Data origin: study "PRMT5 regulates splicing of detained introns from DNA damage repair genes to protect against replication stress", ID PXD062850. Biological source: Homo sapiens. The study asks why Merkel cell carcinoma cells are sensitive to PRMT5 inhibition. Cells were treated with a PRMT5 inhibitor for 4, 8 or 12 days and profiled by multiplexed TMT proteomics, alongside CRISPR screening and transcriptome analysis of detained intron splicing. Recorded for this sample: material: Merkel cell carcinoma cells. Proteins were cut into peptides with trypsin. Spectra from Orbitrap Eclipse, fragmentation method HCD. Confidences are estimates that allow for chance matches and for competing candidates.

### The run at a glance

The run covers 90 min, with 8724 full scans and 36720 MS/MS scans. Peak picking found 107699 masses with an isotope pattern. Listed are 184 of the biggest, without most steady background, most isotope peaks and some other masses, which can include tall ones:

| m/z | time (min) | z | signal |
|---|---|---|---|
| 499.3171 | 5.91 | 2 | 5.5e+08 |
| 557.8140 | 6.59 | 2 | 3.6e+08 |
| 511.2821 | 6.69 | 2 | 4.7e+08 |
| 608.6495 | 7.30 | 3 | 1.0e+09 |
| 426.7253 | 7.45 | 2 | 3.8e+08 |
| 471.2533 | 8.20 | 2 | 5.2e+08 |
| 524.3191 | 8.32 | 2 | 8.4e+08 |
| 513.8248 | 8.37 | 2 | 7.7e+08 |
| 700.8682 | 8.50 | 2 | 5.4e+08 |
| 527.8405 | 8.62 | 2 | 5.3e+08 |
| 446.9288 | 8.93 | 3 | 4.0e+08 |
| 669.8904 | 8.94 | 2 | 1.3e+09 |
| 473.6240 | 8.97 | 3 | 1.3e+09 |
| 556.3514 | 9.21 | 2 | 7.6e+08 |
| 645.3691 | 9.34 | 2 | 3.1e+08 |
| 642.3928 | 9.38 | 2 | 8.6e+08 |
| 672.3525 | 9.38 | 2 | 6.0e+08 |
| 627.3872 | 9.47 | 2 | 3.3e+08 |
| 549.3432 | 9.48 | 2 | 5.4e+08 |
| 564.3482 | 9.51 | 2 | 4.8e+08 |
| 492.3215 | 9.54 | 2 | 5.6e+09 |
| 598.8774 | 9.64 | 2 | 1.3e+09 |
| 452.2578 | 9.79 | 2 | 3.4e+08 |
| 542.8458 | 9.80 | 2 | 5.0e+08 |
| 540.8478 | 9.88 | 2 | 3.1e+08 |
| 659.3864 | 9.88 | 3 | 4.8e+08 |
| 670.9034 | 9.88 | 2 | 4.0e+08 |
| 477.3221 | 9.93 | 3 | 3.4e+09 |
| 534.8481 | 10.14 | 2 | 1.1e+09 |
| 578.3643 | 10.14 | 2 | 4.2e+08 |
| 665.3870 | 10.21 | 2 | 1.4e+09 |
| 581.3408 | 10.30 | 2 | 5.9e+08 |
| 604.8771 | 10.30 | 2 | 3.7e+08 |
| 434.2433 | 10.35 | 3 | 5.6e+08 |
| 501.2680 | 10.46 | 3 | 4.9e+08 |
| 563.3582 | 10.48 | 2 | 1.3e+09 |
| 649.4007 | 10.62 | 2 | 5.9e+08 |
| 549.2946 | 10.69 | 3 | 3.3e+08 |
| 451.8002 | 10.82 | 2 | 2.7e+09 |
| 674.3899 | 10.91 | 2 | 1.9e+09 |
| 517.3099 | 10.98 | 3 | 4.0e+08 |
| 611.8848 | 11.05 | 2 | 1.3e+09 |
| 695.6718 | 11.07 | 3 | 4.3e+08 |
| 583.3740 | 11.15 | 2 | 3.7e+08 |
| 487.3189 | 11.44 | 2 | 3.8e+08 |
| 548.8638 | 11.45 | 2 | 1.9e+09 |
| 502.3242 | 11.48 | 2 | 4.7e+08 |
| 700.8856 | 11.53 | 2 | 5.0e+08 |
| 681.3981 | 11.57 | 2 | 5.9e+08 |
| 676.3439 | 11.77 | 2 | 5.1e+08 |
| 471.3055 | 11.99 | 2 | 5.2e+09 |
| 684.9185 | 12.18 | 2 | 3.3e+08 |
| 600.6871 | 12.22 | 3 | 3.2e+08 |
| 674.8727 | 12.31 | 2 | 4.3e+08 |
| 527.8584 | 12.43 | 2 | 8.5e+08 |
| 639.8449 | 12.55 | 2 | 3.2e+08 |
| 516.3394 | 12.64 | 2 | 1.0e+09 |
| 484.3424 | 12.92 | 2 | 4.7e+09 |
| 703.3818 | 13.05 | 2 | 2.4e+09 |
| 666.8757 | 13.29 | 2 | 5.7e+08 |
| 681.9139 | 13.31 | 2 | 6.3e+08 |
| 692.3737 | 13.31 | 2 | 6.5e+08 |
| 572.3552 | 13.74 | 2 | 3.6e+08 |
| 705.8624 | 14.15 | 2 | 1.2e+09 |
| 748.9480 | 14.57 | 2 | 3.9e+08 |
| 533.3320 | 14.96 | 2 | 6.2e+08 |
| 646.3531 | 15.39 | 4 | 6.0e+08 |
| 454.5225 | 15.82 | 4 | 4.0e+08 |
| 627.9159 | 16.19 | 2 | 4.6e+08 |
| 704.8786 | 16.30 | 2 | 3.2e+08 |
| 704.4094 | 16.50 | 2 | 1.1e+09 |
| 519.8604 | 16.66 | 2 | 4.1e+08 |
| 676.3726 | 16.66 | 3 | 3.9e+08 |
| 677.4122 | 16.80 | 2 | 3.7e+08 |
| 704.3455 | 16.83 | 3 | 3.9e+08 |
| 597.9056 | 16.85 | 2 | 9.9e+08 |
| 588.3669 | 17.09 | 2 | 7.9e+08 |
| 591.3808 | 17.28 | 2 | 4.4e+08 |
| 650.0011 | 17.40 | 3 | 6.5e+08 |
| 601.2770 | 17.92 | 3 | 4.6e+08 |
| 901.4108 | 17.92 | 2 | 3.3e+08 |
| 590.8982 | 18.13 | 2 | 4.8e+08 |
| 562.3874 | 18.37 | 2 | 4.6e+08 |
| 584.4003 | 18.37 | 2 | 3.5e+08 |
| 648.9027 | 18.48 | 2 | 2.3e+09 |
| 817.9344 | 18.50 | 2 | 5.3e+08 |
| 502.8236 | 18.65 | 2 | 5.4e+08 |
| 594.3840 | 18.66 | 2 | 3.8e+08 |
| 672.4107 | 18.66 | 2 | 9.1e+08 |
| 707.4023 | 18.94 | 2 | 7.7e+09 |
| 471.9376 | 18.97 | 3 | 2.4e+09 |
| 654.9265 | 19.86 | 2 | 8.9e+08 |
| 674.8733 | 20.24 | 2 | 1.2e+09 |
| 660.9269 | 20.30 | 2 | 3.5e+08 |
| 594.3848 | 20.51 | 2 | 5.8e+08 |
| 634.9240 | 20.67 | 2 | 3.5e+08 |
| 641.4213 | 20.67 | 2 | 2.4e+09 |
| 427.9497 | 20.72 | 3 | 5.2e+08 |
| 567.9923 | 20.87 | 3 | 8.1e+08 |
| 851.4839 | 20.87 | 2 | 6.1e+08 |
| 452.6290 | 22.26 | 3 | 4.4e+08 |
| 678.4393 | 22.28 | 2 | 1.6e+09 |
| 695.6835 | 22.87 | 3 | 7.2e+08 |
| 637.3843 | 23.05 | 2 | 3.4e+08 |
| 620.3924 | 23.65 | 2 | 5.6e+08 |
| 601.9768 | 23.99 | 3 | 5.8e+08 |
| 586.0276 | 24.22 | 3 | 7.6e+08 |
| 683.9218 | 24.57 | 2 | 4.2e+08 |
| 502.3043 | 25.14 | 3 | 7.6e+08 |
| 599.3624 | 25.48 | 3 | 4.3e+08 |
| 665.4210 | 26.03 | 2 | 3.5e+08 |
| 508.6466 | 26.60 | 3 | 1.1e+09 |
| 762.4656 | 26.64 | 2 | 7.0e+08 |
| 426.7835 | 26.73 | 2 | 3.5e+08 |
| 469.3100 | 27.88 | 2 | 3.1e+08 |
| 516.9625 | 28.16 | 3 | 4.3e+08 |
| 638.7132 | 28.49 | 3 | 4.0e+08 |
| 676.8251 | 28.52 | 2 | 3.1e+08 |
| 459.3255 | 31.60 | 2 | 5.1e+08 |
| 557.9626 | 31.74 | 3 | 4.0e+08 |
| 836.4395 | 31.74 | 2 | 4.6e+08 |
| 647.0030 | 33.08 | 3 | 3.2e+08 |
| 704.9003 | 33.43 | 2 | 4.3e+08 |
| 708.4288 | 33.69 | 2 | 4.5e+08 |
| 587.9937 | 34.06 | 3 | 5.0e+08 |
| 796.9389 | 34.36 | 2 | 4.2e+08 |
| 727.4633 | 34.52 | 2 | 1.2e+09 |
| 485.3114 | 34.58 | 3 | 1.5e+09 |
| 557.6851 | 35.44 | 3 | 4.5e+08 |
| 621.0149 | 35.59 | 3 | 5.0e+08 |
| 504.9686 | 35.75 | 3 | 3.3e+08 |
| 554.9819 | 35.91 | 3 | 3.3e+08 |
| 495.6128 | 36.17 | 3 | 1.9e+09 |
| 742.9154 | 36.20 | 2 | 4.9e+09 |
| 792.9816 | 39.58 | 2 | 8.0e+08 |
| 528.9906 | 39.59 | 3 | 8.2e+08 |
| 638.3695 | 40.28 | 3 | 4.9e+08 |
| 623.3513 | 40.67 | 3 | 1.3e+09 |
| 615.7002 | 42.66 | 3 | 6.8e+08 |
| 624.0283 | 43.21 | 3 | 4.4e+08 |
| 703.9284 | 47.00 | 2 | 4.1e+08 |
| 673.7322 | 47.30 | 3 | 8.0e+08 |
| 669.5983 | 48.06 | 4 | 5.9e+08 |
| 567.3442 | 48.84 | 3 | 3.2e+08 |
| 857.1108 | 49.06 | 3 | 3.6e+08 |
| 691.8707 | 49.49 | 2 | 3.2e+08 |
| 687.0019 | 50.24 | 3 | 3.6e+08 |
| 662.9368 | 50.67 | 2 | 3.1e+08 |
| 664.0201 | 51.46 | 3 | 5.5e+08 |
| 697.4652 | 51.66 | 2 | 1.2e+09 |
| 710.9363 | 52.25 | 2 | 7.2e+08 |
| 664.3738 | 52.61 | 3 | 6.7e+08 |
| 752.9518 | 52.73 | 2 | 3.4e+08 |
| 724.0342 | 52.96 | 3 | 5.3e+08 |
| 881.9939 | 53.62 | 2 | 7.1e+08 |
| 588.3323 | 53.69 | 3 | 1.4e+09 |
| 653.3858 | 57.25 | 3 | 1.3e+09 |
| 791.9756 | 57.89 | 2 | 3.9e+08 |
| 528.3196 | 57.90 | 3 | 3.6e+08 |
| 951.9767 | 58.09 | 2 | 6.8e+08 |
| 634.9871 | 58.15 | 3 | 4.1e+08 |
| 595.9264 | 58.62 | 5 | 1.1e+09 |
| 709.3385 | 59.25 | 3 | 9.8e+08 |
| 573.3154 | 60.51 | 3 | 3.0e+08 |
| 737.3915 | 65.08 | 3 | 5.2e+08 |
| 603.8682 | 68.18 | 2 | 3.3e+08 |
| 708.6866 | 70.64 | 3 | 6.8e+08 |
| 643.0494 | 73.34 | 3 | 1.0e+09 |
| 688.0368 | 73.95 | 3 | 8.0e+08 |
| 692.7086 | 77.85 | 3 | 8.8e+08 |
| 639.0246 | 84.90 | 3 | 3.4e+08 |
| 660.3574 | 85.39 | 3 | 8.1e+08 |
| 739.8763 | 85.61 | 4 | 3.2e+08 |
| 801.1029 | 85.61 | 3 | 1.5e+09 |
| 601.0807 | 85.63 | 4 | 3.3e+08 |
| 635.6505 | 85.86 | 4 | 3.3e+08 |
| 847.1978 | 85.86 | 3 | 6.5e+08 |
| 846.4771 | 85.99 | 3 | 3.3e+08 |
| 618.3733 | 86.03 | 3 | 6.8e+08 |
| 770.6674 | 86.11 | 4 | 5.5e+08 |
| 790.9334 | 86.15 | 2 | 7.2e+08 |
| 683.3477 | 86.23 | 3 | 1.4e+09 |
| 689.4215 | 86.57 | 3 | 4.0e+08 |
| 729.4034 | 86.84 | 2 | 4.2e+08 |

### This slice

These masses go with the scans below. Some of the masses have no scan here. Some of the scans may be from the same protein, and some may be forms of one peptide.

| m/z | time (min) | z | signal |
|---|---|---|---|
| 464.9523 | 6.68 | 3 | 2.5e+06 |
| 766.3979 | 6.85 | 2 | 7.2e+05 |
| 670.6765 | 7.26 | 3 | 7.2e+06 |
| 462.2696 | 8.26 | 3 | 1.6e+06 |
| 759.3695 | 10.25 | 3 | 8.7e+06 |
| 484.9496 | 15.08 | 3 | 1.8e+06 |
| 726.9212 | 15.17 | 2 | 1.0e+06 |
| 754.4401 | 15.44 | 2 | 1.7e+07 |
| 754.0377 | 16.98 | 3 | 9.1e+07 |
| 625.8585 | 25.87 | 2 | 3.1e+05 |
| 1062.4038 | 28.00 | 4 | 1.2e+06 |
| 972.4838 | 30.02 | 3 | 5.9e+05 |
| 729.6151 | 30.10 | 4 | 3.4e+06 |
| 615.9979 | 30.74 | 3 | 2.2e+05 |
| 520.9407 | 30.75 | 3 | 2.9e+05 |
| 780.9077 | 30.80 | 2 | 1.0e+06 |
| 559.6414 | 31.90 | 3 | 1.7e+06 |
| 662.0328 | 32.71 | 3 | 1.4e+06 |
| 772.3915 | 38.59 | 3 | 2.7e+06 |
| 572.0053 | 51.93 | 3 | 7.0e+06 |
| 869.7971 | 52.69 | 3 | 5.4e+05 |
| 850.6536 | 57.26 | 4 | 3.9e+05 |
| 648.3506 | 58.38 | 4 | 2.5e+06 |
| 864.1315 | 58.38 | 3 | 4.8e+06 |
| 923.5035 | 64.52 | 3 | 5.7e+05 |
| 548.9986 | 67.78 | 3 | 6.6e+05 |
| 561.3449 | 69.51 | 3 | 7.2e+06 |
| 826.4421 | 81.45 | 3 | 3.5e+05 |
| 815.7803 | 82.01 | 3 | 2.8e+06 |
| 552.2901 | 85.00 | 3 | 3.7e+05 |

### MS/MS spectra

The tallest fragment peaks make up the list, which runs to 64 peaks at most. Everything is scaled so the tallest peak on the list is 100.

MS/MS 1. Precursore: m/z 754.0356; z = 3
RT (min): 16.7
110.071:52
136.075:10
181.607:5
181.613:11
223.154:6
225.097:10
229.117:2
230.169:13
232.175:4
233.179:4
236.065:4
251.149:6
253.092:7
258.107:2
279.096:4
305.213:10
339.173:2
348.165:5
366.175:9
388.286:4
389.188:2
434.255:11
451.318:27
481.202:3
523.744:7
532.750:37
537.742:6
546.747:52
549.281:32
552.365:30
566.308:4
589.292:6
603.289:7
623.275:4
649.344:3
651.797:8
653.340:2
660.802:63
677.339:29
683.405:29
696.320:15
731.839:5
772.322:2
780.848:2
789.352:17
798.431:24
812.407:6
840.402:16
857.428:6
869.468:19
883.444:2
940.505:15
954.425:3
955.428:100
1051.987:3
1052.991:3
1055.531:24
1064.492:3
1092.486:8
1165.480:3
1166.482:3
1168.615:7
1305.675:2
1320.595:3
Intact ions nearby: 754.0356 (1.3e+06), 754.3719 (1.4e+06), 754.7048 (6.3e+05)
Likeliest peptide: [TMTpro]-EDQYDHLDAADMTK[TMTpro]
Confidence: 0.99
Assigned peaks: y1 = 451.318 | y2 = 552.365 | y3 = 683.405 | y4 = 798.431 | y5 = 869.468 | y6 = 940.505 | y7 = 1055.531 | y8 = 1168.615 | y9 = 1305.675 | y9^2+ = 653.340 | b1 = 434.255 | b2 = 549.281 | b3 = 677.339 | b4 = 840.402 | b5 = 955.428 | b6 = 1092.486 | b6^2+ = 546.747 | b7^2+ = 603.289 | b8 = 1320.595 | b8^2+ = 660.802 | b9^2+ = 696.320 | b10^2+ = 731.839 | b11^2+ = 789.352 | b6-H2O^2+ = 537.742 | b8-H2O^2+ = 651.797 | a3 = 649.344 | a4 = 812.407 | a6 = 1064.492 | internal-HL-CO = 223.154 | internal-DH-CO = 225.097 | internal-LD = 229.117 | internal-HL = 251.149 | internal-DH = 253.092 | internal-DAA = 258.107 | internal-YD = 279.096 | internal-DHL = 366.175 | internal-DHLD = 481.202 | Imm-H = 110.071 | Imm-Y = 136.075 | whole tag = 305.213

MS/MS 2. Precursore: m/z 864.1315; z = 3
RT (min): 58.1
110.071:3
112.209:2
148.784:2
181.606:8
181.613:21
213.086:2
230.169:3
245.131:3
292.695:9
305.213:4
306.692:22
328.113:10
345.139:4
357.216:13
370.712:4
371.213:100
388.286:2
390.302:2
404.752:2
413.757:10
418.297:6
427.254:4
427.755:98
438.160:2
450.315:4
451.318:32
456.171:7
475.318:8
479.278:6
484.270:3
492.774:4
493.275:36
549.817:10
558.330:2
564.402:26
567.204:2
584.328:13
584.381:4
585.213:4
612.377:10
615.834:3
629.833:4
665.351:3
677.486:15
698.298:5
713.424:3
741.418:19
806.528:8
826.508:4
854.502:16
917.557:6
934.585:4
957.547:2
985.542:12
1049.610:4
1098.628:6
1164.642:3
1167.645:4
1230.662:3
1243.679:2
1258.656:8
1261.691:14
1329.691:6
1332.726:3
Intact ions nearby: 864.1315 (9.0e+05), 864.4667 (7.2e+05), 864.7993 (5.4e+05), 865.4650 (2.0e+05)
Likeliest peptide: [TMTpro]-LGHELMLC[Carbamidomethyl]APDDQELLK[TMTpro]
Confidence: 0.99
Assigned peaks: y1 = 451.318 | y2 = 564.402 | y3 = 677.486 | y4 = 806.528 | y5 = 934.585 | y6 = 1049.610 | y7 = 1164.642 | y8 = 1261.691 | y9 = 1332.726 | b1 = 418.297 | b2 = 475.318 | b3 = 612.377 | b3^2+ = 306.692 | b4 = 741.418 | b4^2+ = 371.213 | b5 = 854.502 | b5^2+ = 427.755 | b6 = 985.542 | b6^2+ = 493.275 | b7 = 1098.628 | b7^2+ = 549.817 | b8 = 1258.656 | b8^2+ = 629.833 | b9 = 1329.691 | b9^2+ = 665.351 | y5-NH3 = 917.557 | y8-H2O = 1243.679 | b6-H2O^2+ = 484.270 | a1 = 390.302 | a3 = 584.381 | a4 = 713.424 | a5 = 826.508 | a6 = 957.547 | a8 = 1230.662 | internal-PD = 213.086 | internal-LM = 245.131 | internal-PDD = 328.113 | internal-PDDQ = 456.171 | internal-PDDQE = 585.213 | internal-PDDQEL = 698.298 | Imm-H = 110.071 | whole tag = 305.213

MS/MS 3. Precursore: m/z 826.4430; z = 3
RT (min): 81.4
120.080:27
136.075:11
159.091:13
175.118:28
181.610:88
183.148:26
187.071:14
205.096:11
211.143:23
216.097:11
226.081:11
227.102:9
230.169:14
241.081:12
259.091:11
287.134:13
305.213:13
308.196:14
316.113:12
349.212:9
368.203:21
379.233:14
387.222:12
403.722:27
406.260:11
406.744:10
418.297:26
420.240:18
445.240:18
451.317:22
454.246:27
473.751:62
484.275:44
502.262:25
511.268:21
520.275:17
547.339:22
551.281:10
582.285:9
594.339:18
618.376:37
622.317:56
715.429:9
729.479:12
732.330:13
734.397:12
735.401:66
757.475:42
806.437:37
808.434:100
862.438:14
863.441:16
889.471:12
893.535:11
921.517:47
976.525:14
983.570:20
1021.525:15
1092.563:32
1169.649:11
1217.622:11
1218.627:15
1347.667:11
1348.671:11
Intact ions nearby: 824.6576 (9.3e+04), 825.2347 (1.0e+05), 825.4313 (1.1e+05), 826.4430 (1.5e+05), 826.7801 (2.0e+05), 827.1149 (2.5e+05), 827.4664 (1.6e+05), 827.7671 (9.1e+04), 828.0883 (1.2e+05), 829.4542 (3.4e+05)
Likeliest peptide: [TMTpro]-TSTVDLPIENQLLW[Dioxidation]QIDR
Confidence: 0.35
Assigned peaks: y1 = 175.118 | y6 = 862.438 | y9 = 1217.622 | b1 = 406.260 | b3 = 594.339 | b5 = 808.434 | b6 = 921.517 | y5-NH3 = 732.330 | Imm-W = 159.091 | whole tag = 305.213 | y6 isotope = 863.441 | y9 isotope = 1218.627

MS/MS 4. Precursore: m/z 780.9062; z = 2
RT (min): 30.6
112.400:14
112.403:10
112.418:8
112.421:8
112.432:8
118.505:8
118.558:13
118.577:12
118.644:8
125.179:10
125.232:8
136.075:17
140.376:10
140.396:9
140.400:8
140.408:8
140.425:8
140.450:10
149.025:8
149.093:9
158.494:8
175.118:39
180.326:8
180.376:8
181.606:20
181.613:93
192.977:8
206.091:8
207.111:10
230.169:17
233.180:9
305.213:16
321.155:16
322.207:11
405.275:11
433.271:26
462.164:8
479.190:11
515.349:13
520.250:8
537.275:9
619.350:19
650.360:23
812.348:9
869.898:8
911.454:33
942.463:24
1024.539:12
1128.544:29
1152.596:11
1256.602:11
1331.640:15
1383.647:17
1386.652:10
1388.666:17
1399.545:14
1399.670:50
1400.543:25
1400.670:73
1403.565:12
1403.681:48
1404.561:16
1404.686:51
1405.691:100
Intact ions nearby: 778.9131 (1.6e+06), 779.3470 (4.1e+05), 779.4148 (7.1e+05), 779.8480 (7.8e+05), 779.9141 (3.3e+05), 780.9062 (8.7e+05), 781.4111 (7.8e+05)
Likeliest peptide: [TMTpro]-QWYEIQAYR
Confidence: 0.99
Assigned peaks: y1 = 175.118 | y4 = 537.275 | y5 = 650.360 | y7 = 942.463 | y8 = 1128.544 | b1 = 433.271 | b2 = 619.350 | b4 = 911.454 | b5 = 1024.539 | b6 = 1152.596 | y2-NH3 = 321.155 | y4-NH3 = 520.250 | a1 = 405.275 | internal-WYE = 479.190 | Imm-Y = 136.075 | whole tag = 305.213

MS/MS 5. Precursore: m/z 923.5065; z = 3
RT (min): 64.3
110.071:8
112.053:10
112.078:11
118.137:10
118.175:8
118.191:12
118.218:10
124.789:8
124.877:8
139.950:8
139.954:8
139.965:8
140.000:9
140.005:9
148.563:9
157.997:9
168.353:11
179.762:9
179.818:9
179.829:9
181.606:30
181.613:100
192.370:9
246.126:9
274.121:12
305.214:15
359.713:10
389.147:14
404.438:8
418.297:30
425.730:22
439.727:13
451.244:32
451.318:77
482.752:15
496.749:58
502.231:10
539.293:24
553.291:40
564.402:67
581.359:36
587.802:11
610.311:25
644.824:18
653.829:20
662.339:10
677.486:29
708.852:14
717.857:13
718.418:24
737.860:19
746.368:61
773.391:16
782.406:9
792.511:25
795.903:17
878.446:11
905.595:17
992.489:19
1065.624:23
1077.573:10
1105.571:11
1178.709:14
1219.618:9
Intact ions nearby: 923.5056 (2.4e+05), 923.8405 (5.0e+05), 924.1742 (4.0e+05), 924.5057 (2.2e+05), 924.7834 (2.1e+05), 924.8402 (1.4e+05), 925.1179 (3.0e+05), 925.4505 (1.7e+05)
Likeliest peptide: [TMTpro]-IYHC[Carbamidomethyl]NINSQGVIC[Carbamidomethyl]LDILK[TMTpro]
Confidence: 0.99
Assigned peaks: y1 = 451.318 | y2 = 564.402 | y3 = 677.486 | y4 = 792.511 | y5 = 905.595 | y6 = 1065.624 | y7 = 1178.709 | b1 = 418.297 | b2 = 581.359 | b3 = 718.418 | b3^2+ = 359.713 | b4 = 878.446 | b4^2+ = 439.727 | b5 = 992.489 | b5^2+ = 496.749 | b6 = 1105.571 | b6^2+ = 553.291 | b7 = 1219.618 | b7^2+ = 610.311 | b8^2+ = 653.829 | b9^2+ = 717.857 | b10^2+ = 746.368 | b11^2+ = 795.903 | b8-H2O^2+ = 644.824 | b9-H2O^2+ = 708.852 | b10-NH3^2+ = 737.860 | a6 = 1077.573 | internal-IC[Carbamidomethyl]-CO = 246.126 | internal-IC[Carbamidomethyl] = 274.121 | internal-C[Carbamidomethyl]LD = 389.147 | internal-IC[Carbamidomethyl]LD = 502.231 | Imm-H = 110.071 | whole tag = 305.214

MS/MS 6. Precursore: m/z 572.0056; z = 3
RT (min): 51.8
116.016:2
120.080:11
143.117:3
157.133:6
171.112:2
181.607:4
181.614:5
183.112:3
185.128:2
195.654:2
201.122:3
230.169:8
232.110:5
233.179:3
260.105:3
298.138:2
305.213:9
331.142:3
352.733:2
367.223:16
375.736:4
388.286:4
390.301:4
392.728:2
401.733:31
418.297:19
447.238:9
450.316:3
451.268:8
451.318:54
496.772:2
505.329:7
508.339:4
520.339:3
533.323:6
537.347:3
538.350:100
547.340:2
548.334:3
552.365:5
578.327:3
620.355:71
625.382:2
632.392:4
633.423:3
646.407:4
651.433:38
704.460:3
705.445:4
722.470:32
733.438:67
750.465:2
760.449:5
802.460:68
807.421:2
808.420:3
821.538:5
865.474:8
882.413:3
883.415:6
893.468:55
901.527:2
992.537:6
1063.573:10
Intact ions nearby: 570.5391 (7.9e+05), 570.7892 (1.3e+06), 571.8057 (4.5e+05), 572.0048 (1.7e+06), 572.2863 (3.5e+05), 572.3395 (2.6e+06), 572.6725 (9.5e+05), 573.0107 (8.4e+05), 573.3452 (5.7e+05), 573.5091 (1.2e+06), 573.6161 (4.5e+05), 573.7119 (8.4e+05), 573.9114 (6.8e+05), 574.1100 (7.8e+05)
Likeliest peptide: [TMTpro]-ISDLC[Carbamidomethyl]VALSK[TMTpro]
Confidence: 0.99
Assigned peaks: y1 = 451.318 | y2 = 538.350 | y3 = 651.433 | y4 = 722.470 | y5 = 821.538 | b1 = 418.297 | b2 = 505.329 | b3 = 620.355 | b4 = 733.438 | b5 = 893.468 | b6 = 992.537 | b7 = 1063.573 | y2-H2O = 520.339 | y3-H2O = 633.423 | y4-H2O = 704.460 | y4-NH3 = 705.445 | y4-H2O^2+ = 352.733 | a1 = 390.301 | a5 = 865.474 | internal-VA-CO = 143.117 | internal-AL-CO = 157.133 | internal-VA = 171.112 | internal-LS-H2O = 183.112 | internal-AL = 185.128 | internal-LS = 201.122 | internal-C[Carbamidomethyl]V-CO = 232.110 | internal-C[Carbamidomethyl]V = 260.105 | internal-C[Carbamidomethyl]VA = 331.142 | whole tag = 305.213

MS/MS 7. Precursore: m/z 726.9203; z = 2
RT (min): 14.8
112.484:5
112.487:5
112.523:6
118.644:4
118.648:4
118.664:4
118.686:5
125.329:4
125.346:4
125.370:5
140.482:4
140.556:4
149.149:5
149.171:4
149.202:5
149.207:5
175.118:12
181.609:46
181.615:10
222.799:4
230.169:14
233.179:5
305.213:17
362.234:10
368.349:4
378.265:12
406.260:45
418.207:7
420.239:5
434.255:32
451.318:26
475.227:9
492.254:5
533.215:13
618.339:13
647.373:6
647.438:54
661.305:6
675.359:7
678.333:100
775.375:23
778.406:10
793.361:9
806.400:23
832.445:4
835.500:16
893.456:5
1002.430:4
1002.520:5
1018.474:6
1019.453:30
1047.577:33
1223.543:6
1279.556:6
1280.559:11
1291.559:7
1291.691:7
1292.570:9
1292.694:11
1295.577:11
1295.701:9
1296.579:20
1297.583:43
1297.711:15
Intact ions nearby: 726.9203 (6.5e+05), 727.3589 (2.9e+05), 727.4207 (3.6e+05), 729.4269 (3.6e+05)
Likeliest peptide: [TMTpro]-TPDGMPVK[TMTpro]
Confidence: 0.95
Assigned peaks: y1 = 451.318 | y3 = 647.438 | y5 = 835.500 | y7 = 1047.577 | b1 = 406.260 | b3 = 618.339 | b4 = 675.359 | b5 = 806.400 | b7 = 1002.520 | a1 = 378.265 | a5 = 778.406 | whole tag = 305.213

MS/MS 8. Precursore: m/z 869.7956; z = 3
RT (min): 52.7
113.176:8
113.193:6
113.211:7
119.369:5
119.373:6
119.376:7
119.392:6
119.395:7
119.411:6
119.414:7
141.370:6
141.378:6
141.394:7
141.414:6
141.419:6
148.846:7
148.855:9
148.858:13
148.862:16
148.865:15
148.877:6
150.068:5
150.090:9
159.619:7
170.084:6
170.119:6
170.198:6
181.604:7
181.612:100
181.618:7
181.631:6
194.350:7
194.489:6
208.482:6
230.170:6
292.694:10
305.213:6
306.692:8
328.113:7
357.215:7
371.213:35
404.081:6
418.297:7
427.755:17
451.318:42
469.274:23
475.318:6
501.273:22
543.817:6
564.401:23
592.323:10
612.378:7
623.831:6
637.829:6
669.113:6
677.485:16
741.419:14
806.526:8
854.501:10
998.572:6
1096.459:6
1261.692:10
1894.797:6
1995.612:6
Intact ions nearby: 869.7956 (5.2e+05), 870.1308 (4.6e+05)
Likeliest peptide: [TMTpro]-LGHELM[Oxidation]LC[Carbamidomethyl]APDDQELLK[TMTpro] isolated at M+1
Confidence: 0.99
Assigned peaks: y1 = 451.318 | y2 = 564.401 | y3 = 677.485 | y4 = 806.526 | y8 = 1261.692 | b1 = 418.297 | b2 = 475.318 | b3 = 612.378 | b3^2+ = 306.692 | b4 = 741.419 | b4^2+ = 371.213 | b5 = 854.501 | b5^2+ = 427.755 | b6^2+ = 501.273 | b8^2+ = 637.829 | internal-PDD = 328.113 | whole tag = 305.213

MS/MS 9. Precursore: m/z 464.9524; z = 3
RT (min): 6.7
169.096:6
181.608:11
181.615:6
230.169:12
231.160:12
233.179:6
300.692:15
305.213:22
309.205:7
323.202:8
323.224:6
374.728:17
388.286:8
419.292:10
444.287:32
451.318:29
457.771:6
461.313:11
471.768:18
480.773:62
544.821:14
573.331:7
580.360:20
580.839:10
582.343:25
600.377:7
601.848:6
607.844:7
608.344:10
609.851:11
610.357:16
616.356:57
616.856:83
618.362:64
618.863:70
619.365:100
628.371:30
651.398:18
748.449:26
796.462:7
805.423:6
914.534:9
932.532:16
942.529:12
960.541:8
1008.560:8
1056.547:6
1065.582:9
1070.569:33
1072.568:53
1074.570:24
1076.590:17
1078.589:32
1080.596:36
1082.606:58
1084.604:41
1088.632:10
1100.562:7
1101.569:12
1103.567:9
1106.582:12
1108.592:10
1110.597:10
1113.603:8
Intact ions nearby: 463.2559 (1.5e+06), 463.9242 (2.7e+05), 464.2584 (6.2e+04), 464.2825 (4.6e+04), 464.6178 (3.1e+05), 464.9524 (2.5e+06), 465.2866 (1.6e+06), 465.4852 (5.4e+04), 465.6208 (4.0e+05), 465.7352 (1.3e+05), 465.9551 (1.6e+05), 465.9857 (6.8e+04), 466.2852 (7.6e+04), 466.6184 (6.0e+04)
Likeliest peptide: [TMTpro]-RPSPAEK[TMTpro]
Confidence: 0.99
Assigned peaks: y1 = 451.318 | y2 = 580.360 | y3 = 651.398 | y4 = 748.449 | y4^2+ = 374.728 | y6 = 932.532 | b1 = 461.313 | b1^2+ = 231.160 | b3^2+ = 323.202 | b6 = 942.529 | b6^2+ = 471.768 | b3-NH3 = 628.371 | b5-NH3 = 796.462 | a6 = 914.534 | whole tag = 305.213

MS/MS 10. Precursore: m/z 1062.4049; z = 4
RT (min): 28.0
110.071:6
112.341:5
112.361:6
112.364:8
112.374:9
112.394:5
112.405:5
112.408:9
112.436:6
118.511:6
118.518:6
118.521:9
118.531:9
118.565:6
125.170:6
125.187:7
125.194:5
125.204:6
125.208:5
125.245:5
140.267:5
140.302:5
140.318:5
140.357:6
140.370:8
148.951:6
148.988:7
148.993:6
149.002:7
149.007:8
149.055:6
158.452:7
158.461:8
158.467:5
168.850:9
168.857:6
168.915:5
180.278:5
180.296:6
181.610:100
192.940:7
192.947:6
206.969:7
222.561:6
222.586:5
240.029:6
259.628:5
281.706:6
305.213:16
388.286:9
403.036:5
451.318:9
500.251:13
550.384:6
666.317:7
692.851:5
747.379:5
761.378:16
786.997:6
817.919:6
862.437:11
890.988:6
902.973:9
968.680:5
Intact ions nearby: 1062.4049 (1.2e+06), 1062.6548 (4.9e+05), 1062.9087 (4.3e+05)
Likeliest peptide: no peptide assigned

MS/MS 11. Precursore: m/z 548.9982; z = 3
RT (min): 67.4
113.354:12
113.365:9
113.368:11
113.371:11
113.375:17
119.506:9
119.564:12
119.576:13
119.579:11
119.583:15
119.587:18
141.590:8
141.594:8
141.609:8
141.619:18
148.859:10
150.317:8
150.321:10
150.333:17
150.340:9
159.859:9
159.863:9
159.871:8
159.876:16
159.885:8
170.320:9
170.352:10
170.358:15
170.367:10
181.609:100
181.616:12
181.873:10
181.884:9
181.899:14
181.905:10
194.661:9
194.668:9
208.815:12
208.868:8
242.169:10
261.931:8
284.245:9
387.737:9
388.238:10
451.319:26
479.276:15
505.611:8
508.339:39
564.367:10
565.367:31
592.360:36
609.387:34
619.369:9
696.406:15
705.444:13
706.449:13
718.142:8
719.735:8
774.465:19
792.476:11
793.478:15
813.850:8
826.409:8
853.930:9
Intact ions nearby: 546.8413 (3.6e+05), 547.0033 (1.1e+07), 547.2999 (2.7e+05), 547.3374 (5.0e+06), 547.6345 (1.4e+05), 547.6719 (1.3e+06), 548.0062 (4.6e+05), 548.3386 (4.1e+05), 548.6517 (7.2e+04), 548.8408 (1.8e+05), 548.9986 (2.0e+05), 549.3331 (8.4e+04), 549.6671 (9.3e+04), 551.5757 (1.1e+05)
Likeliest peptide: [TMTpro]-SSLLSLMTGK[TMTpro]
Confidence: 0.99
Assigned peaks: y1 = 451.319 | y2 = 508.339 | y3 = 609.387 | b2 = 479.276 | b3 = 592.360 | b4 = 705.444 | b5 = 792.476 | b5-H2O = 774.465 | a3 = 564.367

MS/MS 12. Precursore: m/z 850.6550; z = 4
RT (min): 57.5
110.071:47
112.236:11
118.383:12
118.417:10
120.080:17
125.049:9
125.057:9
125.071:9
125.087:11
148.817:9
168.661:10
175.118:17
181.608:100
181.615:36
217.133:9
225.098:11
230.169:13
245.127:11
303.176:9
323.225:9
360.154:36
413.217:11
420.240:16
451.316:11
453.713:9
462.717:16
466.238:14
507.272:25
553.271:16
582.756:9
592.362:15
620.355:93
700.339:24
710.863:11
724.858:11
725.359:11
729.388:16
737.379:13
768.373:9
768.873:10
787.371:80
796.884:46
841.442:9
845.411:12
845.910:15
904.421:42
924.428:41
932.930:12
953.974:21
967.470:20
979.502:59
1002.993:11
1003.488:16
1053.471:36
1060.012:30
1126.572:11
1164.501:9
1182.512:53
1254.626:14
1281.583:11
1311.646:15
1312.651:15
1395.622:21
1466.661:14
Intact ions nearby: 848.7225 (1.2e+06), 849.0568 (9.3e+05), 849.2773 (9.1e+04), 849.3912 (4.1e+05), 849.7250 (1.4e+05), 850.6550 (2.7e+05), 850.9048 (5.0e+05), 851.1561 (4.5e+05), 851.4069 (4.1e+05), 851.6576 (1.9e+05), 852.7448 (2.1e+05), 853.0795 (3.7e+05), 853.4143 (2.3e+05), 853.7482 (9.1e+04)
Likeliest peptide: [TMTpro]-DSLPFDFQGHSGPPFANVEEHSFSYGAR
Confidence: 0.99
Assigned peaks: y1 = 175.118 | y3 = 303.176 | y4 = 466.238 | y5 = 553.271 | y6 = 700.339 | y7 = 787.371 | y8 = 924.428 | y8^2+ = 462.717 | y9 = 1053.471 | y10 = 1182.512 | y11 = 1281.583 | y12 = 1395.622 | y13 = 1466.661 | y16^2+ = 904.421 | y17^2+ = 932.930 | b1 = 420.240 | b2 = 507.272 | b3 = 620.355 | b6 = 979.502 | b7 = 1126.572 | b8 = 1254.626 | b9 = 1311.646 | b10^2+ = 724.858 | b11^2+ = 768.373 | b12^2+ = 796.884 | b13^2+ = 845.411 | b15^2+ = 967.470 | b16^2+ = 1002.993 | b17^2+ = 1060.012 | y8-H2O^2+ = 453.713 | y10-H2O = 1164.501 | y10-H2O^2+ = 582.756 | a3 = 592.362 | internal-PF-CO = 217.133 | internal-HS = 225.098 | internal-PF = 245.127 | internal-PFD = 360.154 | internal-PPFA = 413.217 | Imm-H = 110.071 | Imm-F = 120.080 | b10^2+ isotope = 725.359 | b11^2+ isotope = 768.873 | b13^2+ isotope = 845.910 | b16^2+ isotope = 1003.488 | b9 isotope = 1312.651

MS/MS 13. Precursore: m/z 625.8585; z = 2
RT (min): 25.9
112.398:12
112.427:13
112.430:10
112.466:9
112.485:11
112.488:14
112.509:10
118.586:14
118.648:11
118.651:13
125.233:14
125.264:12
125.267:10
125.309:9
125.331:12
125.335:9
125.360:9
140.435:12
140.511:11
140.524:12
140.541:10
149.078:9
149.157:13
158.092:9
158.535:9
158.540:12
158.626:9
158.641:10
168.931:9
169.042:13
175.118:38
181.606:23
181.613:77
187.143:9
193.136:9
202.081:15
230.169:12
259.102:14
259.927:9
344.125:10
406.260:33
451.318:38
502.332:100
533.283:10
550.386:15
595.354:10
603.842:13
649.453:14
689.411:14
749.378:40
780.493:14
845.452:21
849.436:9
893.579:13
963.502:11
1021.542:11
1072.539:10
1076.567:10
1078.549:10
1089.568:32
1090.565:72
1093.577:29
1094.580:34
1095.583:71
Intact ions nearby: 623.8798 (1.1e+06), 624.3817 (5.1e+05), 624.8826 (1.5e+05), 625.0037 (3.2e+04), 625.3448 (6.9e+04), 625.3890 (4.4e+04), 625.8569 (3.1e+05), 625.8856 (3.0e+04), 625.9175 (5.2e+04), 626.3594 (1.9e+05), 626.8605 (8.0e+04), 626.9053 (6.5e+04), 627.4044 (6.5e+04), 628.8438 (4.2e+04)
Likeliest peptide: [TMTpro]-TPMDLTIR
Confidence: 0.45
Assigned peaks: y1 = 175.118 | y4 = 502.332 | y7 = 845.452 | b1 = 406.260 | b4 = 749.378 | b6 = 963.502 | y1-NH3 = 158.092 | internal-PMD = 344.125

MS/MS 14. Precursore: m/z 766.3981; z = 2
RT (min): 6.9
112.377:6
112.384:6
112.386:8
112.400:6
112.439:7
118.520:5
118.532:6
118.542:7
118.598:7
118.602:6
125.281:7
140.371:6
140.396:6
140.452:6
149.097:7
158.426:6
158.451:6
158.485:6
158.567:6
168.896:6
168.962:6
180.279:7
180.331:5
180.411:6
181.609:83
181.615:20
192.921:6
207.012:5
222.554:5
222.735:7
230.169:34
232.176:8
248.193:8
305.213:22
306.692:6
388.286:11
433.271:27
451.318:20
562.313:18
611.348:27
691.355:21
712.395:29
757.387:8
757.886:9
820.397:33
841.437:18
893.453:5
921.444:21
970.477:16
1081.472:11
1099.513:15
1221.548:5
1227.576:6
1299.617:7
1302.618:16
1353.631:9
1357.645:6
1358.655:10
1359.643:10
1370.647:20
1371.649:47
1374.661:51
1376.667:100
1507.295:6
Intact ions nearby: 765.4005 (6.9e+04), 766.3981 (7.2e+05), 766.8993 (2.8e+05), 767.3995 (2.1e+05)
Likeliest peptide: [TMTpro]-QEEETC[Carbamidomethyl]K[TMTpro]
Confidence: 0.99
Assigned peaks: y1 = 451.318 | y2 = 611.348 | y3 = 712.395 | y4 = 841.437 | y5 = 970.477 | y6 = 1099.513 | b1 = 433.271 | b2 = 562.313 | b3 = 691.355 | b4 = 820.397 | b5 = 921.444 | b6 = 1081.472 | a5 = 893.453 | p-H2O^2+ = 757.387 | p-NH3^2+ = 757.886 | whole tag = 305.213

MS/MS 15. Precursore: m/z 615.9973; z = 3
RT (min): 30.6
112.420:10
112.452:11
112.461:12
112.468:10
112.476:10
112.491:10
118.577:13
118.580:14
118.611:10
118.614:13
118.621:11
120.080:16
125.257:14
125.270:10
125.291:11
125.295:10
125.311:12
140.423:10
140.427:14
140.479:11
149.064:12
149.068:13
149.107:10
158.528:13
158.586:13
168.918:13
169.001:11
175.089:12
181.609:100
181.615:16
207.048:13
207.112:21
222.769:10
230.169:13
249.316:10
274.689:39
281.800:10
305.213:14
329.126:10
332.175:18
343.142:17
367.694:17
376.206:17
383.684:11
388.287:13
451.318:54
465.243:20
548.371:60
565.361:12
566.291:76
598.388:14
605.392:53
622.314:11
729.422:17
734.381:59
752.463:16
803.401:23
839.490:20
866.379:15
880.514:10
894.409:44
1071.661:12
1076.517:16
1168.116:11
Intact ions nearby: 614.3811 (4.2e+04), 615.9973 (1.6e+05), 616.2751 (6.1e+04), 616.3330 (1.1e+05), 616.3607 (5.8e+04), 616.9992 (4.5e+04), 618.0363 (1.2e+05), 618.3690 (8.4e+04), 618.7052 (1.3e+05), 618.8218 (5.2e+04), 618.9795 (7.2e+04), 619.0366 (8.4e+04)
Likeliest peptide: [TMTpro]-C[Carbamidomethyl]TPAC[Carbamidomethyl]ISFGPK[TMTpro]
Confidence: 0.99
Assigned peaks: y1 = 451.318 | y2 = 548.371 | y2^2+ = 274.689 | y3 = 605.392 | y4 = 752.463 | y5 = 839.490 | b1 = 465.243 | b2 = 566.291 | b4 = 734.381 | b5 = 894.409 | b7-H2O = 1076.517 | internal-PAC[Carbamidomethyl] = 329.126 | Imm-F = 120.080 | whole tag = 305.213

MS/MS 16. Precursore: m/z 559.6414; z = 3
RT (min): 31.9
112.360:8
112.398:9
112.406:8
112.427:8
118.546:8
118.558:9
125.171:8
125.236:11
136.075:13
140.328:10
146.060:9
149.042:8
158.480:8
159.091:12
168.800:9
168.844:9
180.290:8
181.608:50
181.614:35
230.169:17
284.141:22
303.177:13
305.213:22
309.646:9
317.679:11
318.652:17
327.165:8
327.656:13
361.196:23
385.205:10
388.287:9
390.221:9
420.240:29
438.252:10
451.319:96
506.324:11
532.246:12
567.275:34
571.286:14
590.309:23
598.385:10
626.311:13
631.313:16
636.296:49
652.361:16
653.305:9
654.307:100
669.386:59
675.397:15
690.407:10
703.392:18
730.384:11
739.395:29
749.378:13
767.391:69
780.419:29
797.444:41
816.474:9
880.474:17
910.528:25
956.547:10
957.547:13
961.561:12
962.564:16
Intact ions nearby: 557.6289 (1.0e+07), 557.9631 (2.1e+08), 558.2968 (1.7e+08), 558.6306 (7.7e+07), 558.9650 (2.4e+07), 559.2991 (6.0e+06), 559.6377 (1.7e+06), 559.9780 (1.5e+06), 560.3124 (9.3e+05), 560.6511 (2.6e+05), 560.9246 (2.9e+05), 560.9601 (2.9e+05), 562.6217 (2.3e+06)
Likeliest peptide: [TMTpro]-DM[Oxidation]SIIQW[Dioxidation]K[TMTpro]
Confidence: 0.90
Assigned peaks: y1 = 451.319 | y2 = 669.386 | y3 = 797.444 | y4 = 910.528 | b1 = 420.240 | b2 = 567.275 | b3 = 654.307 | b4 = 767.391 | b5 = 880.474 | y2-NH3 = 652.361 | y3-NH3 = 780.419 | b3-CH4SO = 590.309 | b3-H2O = 636.296 | b4-CH4SO = 703.392 | b4-H2O = 749.378 | b5-CH4SO = 816.474 | a3 = 626.311 | a4 = 739.395 | Imm-W = 159.091 | whole tag = 305.213

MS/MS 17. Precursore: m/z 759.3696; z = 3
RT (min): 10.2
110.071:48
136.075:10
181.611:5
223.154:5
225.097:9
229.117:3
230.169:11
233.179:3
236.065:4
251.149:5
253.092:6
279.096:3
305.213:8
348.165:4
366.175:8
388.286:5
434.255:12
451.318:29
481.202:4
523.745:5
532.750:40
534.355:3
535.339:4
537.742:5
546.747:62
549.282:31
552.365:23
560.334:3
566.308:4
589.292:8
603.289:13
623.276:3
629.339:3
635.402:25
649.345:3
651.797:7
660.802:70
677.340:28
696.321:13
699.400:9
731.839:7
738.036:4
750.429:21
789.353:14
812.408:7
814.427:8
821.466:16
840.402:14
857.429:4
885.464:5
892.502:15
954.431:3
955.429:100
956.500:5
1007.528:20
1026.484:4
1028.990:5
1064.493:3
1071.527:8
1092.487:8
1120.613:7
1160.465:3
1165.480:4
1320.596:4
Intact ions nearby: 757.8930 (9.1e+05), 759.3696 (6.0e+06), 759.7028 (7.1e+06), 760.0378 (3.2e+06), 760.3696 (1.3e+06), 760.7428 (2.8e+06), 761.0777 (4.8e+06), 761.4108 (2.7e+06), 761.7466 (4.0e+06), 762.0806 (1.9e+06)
Compared with scan 1, this peptide measures about 16.00 Da heavier. The peaks in common include that scan's b7^2+, b8, b8^2+, b9^2+, b10^2+, b11^2+, y1 and y2. Moved by the same mass: scan 1's y3 to 699.400, y4 to 814.427, y5 to 885.464, y6 to 956.500, y7 to 1071.527.
Likeliest peptide: [TMTpro]-EDQYDHLDAADM[Oxidation]TK[TMTpro]
Confidence: 0.99
Assigned peaks: y1 = 451.318 | y2 = 552.365 | y3 = 699.400 | y4 = 814.427 | y5 = 885.464 | y6 = 956.500 | y7 = 1071.527 | b1 = 434.255 | b2 = 549.282 | b3 = 677.340 | b4 = 840.402 | b5 = 955.429 | b6 = 1092.487 | b6^2+ = 546.747 | b7^2+ = 603.289 | b8 = 1320.596 | b8^2+ = 660.802 | b9^2+ = 696.321 | b10^2+ = 731.839 | b11^2+ = 789.353 | y2-H2O = 534.355 | y2-NH3 = 535.339 | y3-CH4SO = 635.402 | y4-CH4SO = 750.429 | y5-CH4SO = 821.466 | y6-CH4SO = 892.502 | y7-CH4SO = 1007.528 | y8-CH4SO = 1120.613 | b6-H2O^2+ = 537.742 | b8-H2O^2+ = 651.797 | a3 = 649.345 | a4 = 812.408 | a6 = 1064.493 | p-CH4SO^3+ = 738.036 | internal-HL-CO = 223.154 | internal-DH-CO = 225.097 | internal-LD = 229.117 | internal-HL = 251.149 | internal-DH = 253.092 | internal-YD = 279.096 | internal-DHL = 366.175 | internal-DHLD = 481.202 | Imm-H = 110.071 | Imm-Y = 136.075 | whole tag = 305.213

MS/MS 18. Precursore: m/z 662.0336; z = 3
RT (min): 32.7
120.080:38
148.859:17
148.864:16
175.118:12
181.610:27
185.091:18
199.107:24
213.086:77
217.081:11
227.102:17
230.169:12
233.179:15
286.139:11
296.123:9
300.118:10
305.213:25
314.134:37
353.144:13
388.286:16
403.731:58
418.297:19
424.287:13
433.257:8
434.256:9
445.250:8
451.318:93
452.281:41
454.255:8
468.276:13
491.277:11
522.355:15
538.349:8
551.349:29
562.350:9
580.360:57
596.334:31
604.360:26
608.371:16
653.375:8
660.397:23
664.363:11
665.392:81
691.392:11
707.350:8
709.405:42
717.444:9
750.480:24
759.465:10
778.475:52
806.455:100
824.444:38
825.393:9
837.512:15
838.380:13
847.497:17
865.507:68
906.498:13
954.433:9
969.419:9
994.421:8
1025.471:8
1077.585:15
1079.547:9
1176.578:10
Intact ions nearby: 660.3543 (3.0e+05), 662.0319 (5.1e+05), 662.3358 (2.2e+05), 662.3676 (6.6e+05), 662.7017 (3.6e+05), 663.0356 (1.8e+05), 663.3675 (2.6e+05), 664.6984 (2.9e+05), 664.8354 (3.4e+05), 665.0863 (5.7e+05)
Likeliest peptide: [TMTpro]-FVGGLSPDTPEEK[TMTpro]
Confidence: 0.99
Assigned peaks: y1 = 451.318 | y2 = 580.360 | y3 = 709.405 | y4 = 806.455 | y4^2+ = 403.731 | y5^2+ = 454.255 | b1 = 452.281 | b2 = 551.349 | b3 = 608.371 | b4 = 665.392 | b5 = 778.475 | b6 = 865.507 | b8 = 1077.585 | y2-H2O = 562.350 | y3-H2O = 691.392 | y5-H2O^2+ = 445.250 | b6-H2O = 847.497 | a1 = 424.287 | a5 = 750.480 | a6 = 837.512 | internal-SP = 185.091 | internal-TP = 199.107 | internal-PD = 213.086 | internal-DT = 217.081 | internal-PE = 227.102 | internal-PDT-H2O = 296.123 | internal-SPD = 300.118 | internal-PDT = 314.134 | Imm-F = 120.080 | whole tag = 305.213

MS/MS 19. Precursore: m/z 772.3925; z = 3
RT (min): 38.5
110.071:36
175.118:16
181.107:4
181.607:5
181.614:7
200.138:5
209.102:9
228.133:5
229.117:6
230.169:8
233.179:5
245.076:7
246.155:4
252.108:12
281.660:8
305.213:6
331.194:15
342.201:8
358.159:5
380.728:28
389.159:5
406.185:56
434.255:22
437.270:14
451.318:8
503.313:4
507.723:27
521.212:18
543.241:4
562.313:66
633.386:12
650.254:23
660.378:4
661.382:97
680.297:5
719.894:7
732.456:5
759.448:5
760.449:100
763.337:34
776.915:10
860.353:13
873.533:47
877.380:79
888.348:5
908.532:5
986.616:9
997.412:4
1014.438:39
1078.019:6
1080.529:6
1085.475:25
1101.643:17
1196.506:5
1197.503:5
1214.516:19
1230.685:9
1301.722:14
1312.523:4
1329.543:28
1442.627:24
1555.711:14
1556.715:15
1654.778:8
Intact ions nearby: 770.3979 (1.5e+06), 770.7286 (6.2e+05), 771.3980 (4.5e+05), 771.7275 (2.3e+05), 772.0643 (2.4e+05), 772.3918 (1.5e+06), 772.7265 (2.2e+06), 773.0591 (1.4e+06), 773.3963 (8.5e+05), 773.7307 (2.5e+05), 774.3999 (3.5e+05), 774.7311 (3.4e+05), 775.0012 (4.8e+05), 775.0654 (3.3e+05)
Likeliest peptide: [TMTpro]-EQVVILDEAHNIEDC[Carbamidomethyl]AR
Confidence: 0.99
Assigned peaks: y1 = 175.118 | y2 = 246.155 | y3 = 406.185 | y4 = 521.212 | y5 = 650.254 | y6 = 763.337 | y7 = 877.380 | y8 = 1014.438 | y8^2+ = 507.723 | y9 = 1085.475 | y9^2+ = 543.241 | y10 = 1214.516 | y11 = 1329.543 | y12 = 1442.627 | y13 = 1555.711 | y14 = 1654.778 | b1 = 434.255 | b2 = 562.313 | b3 = 661.382 | b4 = 760.449 | b5 = 873.533 | b6 = 986.616 | b7 = 1101.643 | b8 = 1230.685 | b9 = 1301.722 | b10^2+ = 719.894 | b11^2+ = 776.915 | y3-NH3 = 389.159 | y7-NH3 = 860.353 | y8-NH3 = 997.412 | y10-H2O = 1196.506 | y11-NH3 = 1312.523 | a3 = 633.386 | a4 = 732.456 | internal-AH-CO = 181.107 | internal-QV-CO = 200.138 | internal-AH = 209.102 | internal-QV = 228.133 | internal-LD = 229.117 | internal-DE = 245.076 | internal-HN = 252.108 | internal-ILD = 342.201 | internal-LDE = 358.159 | Imm-H = 110.071 | whole tag = 305.213 | y10-H2O isotope = 1197.503 | y13 isotope = 1556.715

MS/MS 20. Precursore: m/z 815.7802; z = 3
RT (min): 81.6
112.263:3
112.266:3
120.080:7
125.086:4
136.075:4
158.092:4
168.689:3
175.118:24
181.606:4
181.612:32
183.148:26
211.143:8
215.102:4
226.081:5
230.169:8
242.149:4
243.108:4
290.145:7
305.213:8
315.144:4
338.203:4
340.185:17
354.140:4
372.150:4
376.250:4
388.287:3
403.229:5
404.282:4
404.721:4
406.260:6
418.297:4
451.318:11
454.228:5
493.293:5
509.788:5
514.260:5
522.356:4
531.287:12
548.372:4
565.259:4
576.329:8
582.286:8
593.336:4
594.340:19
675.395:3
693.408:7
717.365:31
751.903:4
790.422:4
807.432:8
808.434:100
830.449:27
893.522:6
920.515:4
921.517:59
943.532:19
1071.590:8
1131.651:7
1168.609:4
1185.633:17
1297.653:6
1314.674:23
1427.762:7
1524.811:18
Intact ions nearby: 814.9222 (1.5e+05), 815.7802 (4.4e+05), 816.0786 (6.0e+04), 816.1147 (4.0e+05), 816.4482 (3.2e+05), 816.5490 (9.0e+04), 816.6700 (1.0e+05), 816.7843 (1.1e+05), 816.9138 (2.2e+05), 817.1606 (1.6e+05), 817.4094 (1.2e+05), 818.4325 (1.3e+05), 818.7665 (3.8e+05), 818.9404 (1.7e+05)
Likeliest peptide: [TMTpro]-TSTVDLPIENQLLWQIDR
Confidence: 0.99
Assigned peaks: y1 = 175.118 | y2 = 290.145 | y3 = 403.229 | y4 = 531.287 | y5 = 717.365 | y6 = 830.449 | y7 = 943.532 | y8 = 1071.590 | y9 = 1185.633 | y10 = 1314.674 | y11 = 1427.762 | y12 = 1524.811 | b1 = 406.260 | b2 = 493.293 | b3 = 594.340 | b4 = 693.408 | b5 = 808.434 | b6 = 921.517 | b8 = 1131.651 | y1-NH3 = 158.092 | y4-NH3 = 514.260 | y9-NH3 = 1168.609 | y10-NH3 = 1297.653 | b3-H2O = 576.329 | b4-H2O = 675.395 | b5-H2O = 790.422 | a6 = 893.522 | internal-LP-CO = 183.148 | internal-LP = 211.143 | internal-VD = 215.102 | internal-QL = 242.149 | internal-NQ = 243.108 | internal-WQ = 315.144 | internal-PIE = 340.185 | internal-ENQ-H2O = 354.140 | internal-ENQ = 372.150 | internal-PIEN = 454.228 | internal-PIENQ = 582.286 | whole tag = 305.213

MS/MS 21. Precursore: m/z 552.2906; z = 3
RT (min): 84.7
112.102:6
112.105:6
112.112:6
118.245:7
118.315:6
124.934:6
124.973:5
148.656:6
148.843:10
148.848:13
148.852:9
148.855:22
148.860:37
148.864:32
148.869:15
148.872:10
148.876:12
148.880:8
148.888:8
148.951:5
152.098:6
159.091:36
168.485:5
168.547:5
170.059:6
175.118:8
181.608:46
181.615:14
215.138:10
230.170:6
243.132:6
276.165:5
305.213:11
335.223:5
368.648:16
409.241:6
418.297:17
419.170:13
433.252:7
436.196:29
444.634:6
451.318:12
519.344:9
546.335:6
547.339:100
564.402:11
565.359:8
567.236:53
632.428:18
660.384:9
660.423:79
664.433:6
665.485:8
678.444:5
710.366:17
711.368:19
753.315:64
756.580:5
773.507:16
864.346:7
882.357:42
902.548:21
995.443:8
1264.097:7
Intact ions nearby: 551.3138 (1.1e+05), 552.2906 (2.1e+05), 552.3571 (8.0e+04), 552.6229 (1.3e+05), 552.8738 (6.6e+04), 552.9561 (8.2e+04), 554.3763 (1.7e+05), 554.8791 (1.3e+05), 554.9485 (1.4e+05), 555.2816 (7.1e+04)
Likeliest peptide: [TMTpro]-LEILEWMC[Carbamidomethyl]TR
Confidence: 0.99
Assigned peaks: y1 = 175.118 | y2 = 276.165 | y3 = 436.196 | y4 = 567.236 | y5 = 753.315 | y6 = 882.357 | y7 = 995.443 | b1 = 418.297 | b2 = 547.339 | b3 = 660.423 | b4 = 773.507 | b5 = 902.548 | y3-NH3 = 419.170 | y5-NH3^2+ = 368.648 | y6-H2O = 864.346 | a2 = 519.344 | a3 = 632.428 | internal-EI-CO = 215.138 | internal-EI = 243.132 | Imm-W = 159.091 | whole tag = 305.213

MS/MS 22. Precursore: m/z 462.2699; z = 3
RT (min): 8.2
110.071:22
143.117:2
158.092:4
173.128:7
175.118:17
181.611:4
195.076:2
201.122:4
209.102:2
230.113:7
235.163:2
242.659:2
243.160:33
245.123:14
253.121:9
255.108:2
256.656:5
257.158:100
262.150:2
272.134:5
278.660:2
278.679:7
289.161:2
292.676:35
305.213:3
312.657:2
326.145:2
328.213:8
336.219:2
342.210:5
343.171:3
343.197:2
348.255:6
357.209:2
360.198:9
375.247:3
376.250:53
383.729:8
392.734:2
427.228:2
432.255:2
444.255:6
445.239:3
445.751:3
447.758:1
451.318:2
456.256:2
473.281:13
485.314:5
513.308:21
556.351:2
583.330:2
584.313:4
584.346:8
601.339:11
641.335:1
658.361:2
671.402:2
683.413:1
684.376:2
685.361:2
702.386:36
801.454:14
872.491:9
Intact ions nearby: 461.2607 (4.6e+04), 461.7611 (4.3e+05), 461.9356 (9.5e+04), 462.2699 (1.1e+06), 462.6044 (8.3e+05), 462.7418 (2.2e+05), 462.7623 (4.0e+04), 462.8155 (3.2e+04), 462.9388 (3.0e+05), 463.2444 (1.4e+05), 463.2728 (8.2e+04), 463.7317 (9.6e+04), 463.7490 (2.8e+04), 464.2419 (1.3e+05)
Likeliest peptide: [TMTpro]-AHAVELERR
Confidence: 0.60
Next best: [TMTpro]-AHVAELERR (prob. 0.10)
Two adjacent residues could be the other way round.
Assigned peaks under the best match: y1 = 175.118 | y5 = 702.386 | y6 = 801.454 | y7 = 872.491 | b1 = 376.250 | b2 = 513.308 | b2^2+ = 257.158 | b3 = 584.346 | b3^2+ = 292.676 | b4 = 683.413 | b4^2+ = 342.210 | y1-NH3 = 158.092 | y4-NH3^2+ = 278.660 | y5-H2O = 684.376 | y5-NH3 = 685.361 | a1 = 348.255 | a2 = 485.314 | a3 = 556.351 | internal-HA = 209.102 | Imm-H = 110.071 | whole tag = 305.213

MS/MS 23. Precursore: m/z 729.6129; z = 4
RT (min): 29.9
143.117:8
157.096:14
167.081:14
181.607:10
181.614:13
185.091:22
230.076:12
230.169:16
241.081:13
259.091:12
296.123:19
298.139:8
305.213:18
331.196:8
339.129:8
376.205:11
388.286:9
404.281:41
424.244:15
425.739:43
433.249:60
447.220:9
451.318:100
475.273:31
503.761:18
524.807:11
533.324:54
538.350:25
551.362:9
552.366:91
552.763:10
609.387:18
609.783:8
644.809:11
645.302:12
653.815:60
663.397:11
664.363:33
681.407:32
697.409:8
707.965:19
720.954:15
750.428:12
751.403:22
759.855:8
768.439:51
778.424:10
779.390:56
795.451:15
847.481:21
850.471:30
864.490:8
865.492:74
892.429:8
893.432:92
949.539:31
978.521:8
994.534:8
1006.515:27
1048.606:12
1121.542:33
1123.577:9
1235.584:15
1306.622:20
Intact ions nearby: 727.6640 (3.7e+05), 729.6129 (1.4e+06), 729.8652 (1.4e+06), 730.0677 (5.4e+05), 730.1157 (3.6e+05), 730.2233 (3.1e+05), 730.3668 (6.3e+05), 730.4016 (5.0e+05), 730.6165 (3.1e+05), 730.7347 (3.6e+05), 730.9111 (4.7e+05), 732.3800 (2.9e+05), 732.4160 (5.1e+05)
Likeliest peptide: [TMTpro]-VEMDNLDNAQTSGIEEPSETK[TMTpro]
Confidence: 0.99
Assigned peaks: y1 = 451.318 | y2 = 552.366 | y3 = 681.407 | y4 = 768.439 | y5 = 865.492 | y5^2+ = 433.249 | y6 = 994.534 | y7 = 1123.577 | b1 = 404.281 | b2 = 533.324 | b3 = 664.363 | b4 = 779.390 | b5 = 893.432 | b6 = 1006.515 | b7 = 1121.542 | b8 = 1235.584 | b9 = 1306.622 | y3-H2O = 663.397 | y4-H2O = 750.428 | y5-H2O = 847.481 | y5-H2O^2+ = 424.244 | a6 = 978.521 | internal-PS-CO = 157.096 | internal-PS-H2O = 167.081 | internal-PS = 185.091 | internal-DN = 230.076 | internal-EE-H2O = 241.081 | internal-EE = 259.091 | whole tag = 305.213

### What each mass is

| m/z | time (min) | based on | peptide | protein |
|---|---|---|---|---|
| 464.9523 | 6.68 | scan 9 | [TMTpro]-RPSPAEK[TMTpro] | EML4 |
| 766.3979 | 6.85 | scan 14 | [TMTpro]-QEEETC[Carbamidomethyl]K[TMTpro] | RSF1 |
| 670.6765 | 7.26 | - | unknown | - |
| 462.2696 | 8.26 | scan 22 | [TMTpro]-AHAVELERR (uncertain) | - |
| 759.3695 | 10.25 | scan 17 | [TMTpro]-EDQYDHLDAADM[Oxidation]TK[TMTpro] | HSPA4 |
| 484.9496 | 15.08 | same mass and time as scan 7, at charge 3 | [TMTpro]-TPDGMPVK[TMTpro] | RBM6 |
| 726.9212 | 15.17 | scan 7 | [TMTpro]-TPDGMPVK[TMTpro] | RBM6 |
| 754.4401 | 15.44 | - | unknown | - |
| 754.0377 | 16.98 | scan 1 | [TMTpro]-EDQYDHLDAADMTK[TMTpro] | HSPA4 |
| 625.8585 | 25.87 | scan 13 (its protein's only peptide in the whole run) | [TMTpro]-TPMDLTIR (only a guess) | LRIG2 (or a close relative), if the peptide is right (rests on one peptide) |
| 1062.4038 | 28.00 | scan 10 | unknown | - |
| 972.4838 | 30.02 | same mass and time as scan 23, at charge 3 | [TMTpro]-VEMDNLDNAQTSGIEEPSETK[TMTpro] | RSF1 |
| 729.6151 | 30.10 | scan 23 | [TMTpro]-VEMDNLDNAQTSGIEEPSETK[TMTpro] | RSF1 |
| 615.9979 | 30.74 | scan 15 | [TMTpro]-C[Carbamidomethyl]TPAC[Carbamidomethyl]ISFGPK[TMTpro] | HSPA4 |
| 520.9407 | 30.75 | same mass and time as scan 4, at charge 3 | [TMTpro]-QWYEIQAYR | BRIP1 |
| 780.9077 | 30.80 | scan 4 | [TMTpro]-QWYEIQAYR | BRIP1 |
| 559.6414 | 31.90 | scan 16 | [TMTpro]-DM[Oxidation]SIIQW[Dioxidation]K[TMTpro] | EML4 |
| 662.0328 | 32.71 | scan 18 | [TMTpro]-FVGGLSPDTPEEK[TMTpro] | HNRNPD |
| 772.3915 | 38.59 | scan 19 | [TMTpro]-EQVVILDEAHNIEDC[Carbamidomethyl]AR | BRIP1 |
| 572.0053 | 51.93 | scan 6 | [TMTpro]-ISDLC[Carbamidomethyl]VALSK[TMTpro] | USP11 |
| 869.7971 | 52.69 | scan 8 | [TMTpro]-LGHELM[Oxidation]LC[Carbamidomethyl]APDDQELLK[TMTpro] isolated at M+1 | HAUS7 |
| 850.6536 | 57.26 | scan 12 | [TMTpro]-DSLPFDFQGHSGPPFANVEEHSFSYGAR | RBM6 |
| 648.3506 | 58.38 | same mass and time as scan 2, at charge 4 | [TMTpro]-LGHELMLC[Carbamidomethyl]APDDQELLK[TMTpro] | HAUS7 |
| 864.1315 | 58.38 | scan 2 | [TMTpro]-LGHELMLC[Carbamidomethyl]APDDQELLK[TMTpro] | HAUS7 |
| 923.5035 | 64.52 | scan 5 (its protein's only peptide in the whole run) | [TMTpro]-IYHC[Carbamidomethyl]NINSQGVIC[Carbamidomethyl]LDILK[TMTpro] | UBE2E1 (or a close relative) (rests on one peptide) |
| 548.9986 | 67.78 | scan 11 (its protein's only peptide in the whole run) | [TMTpro]-SSLLSLMTGK[TMTpro] | RAB11FIP1 (rests on one peptide) |
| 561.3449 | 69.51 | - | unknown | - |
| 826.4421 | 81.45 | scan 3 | [TMTpro]-TSTVDLPIENQLLW[Dioxidation]QIDR (only a guess) | HSPA4, if the peptide is right |
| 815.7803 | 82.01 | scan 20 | [TMTpro]-TSTVDLPIENQLLWQIDR | HSPA4 |
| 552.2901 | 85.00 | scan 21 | [TMTpro]-LEILEWMC[Carbamidomethyl]TR | HAUS7 |

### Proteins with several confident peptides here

- Scans 1, 15, 17 and 20: 3 peptides of Heat shock 70 kDa protein 4 (HSPA4, P34932). These scans cover residues 34-44, 574-591 and 720-733 of its 840 residues. Scan 3 may belong here too.
- Scans 2, 8 and 21: 2 peptides of HAUS augmin-like complex subunit 7 (HAUS7, Q99871). These scans cover residues 66-75 and 102-118 of its 358 residues.
- Scans 4 and 19: 2 peptides of Fanconi anemia group J protein (BRIP1, Q9BX63). These scans cover residues 387-403 and 815-823 of its 1249 residues.
- Scans 7 and 12: 2 peptides of RNA-binding protein 6 (RBM6, P78332). These scans cover residues 51-78 and 478-485 of its 1123 residues.
- Scans 9 and 16: 2 peptides of Echinoderm microtubule-associated protein-like 4 (EML4, Q9HC35). These scans cover residues 174-180 and 856-863 of its 981 residues.
- Scans 14 and 23: 2 peptides of Remodeling and spacing factor 1 (RSF1, Q96T23). These scans cover residues 420-426 and 678-698 of its 1441 residues.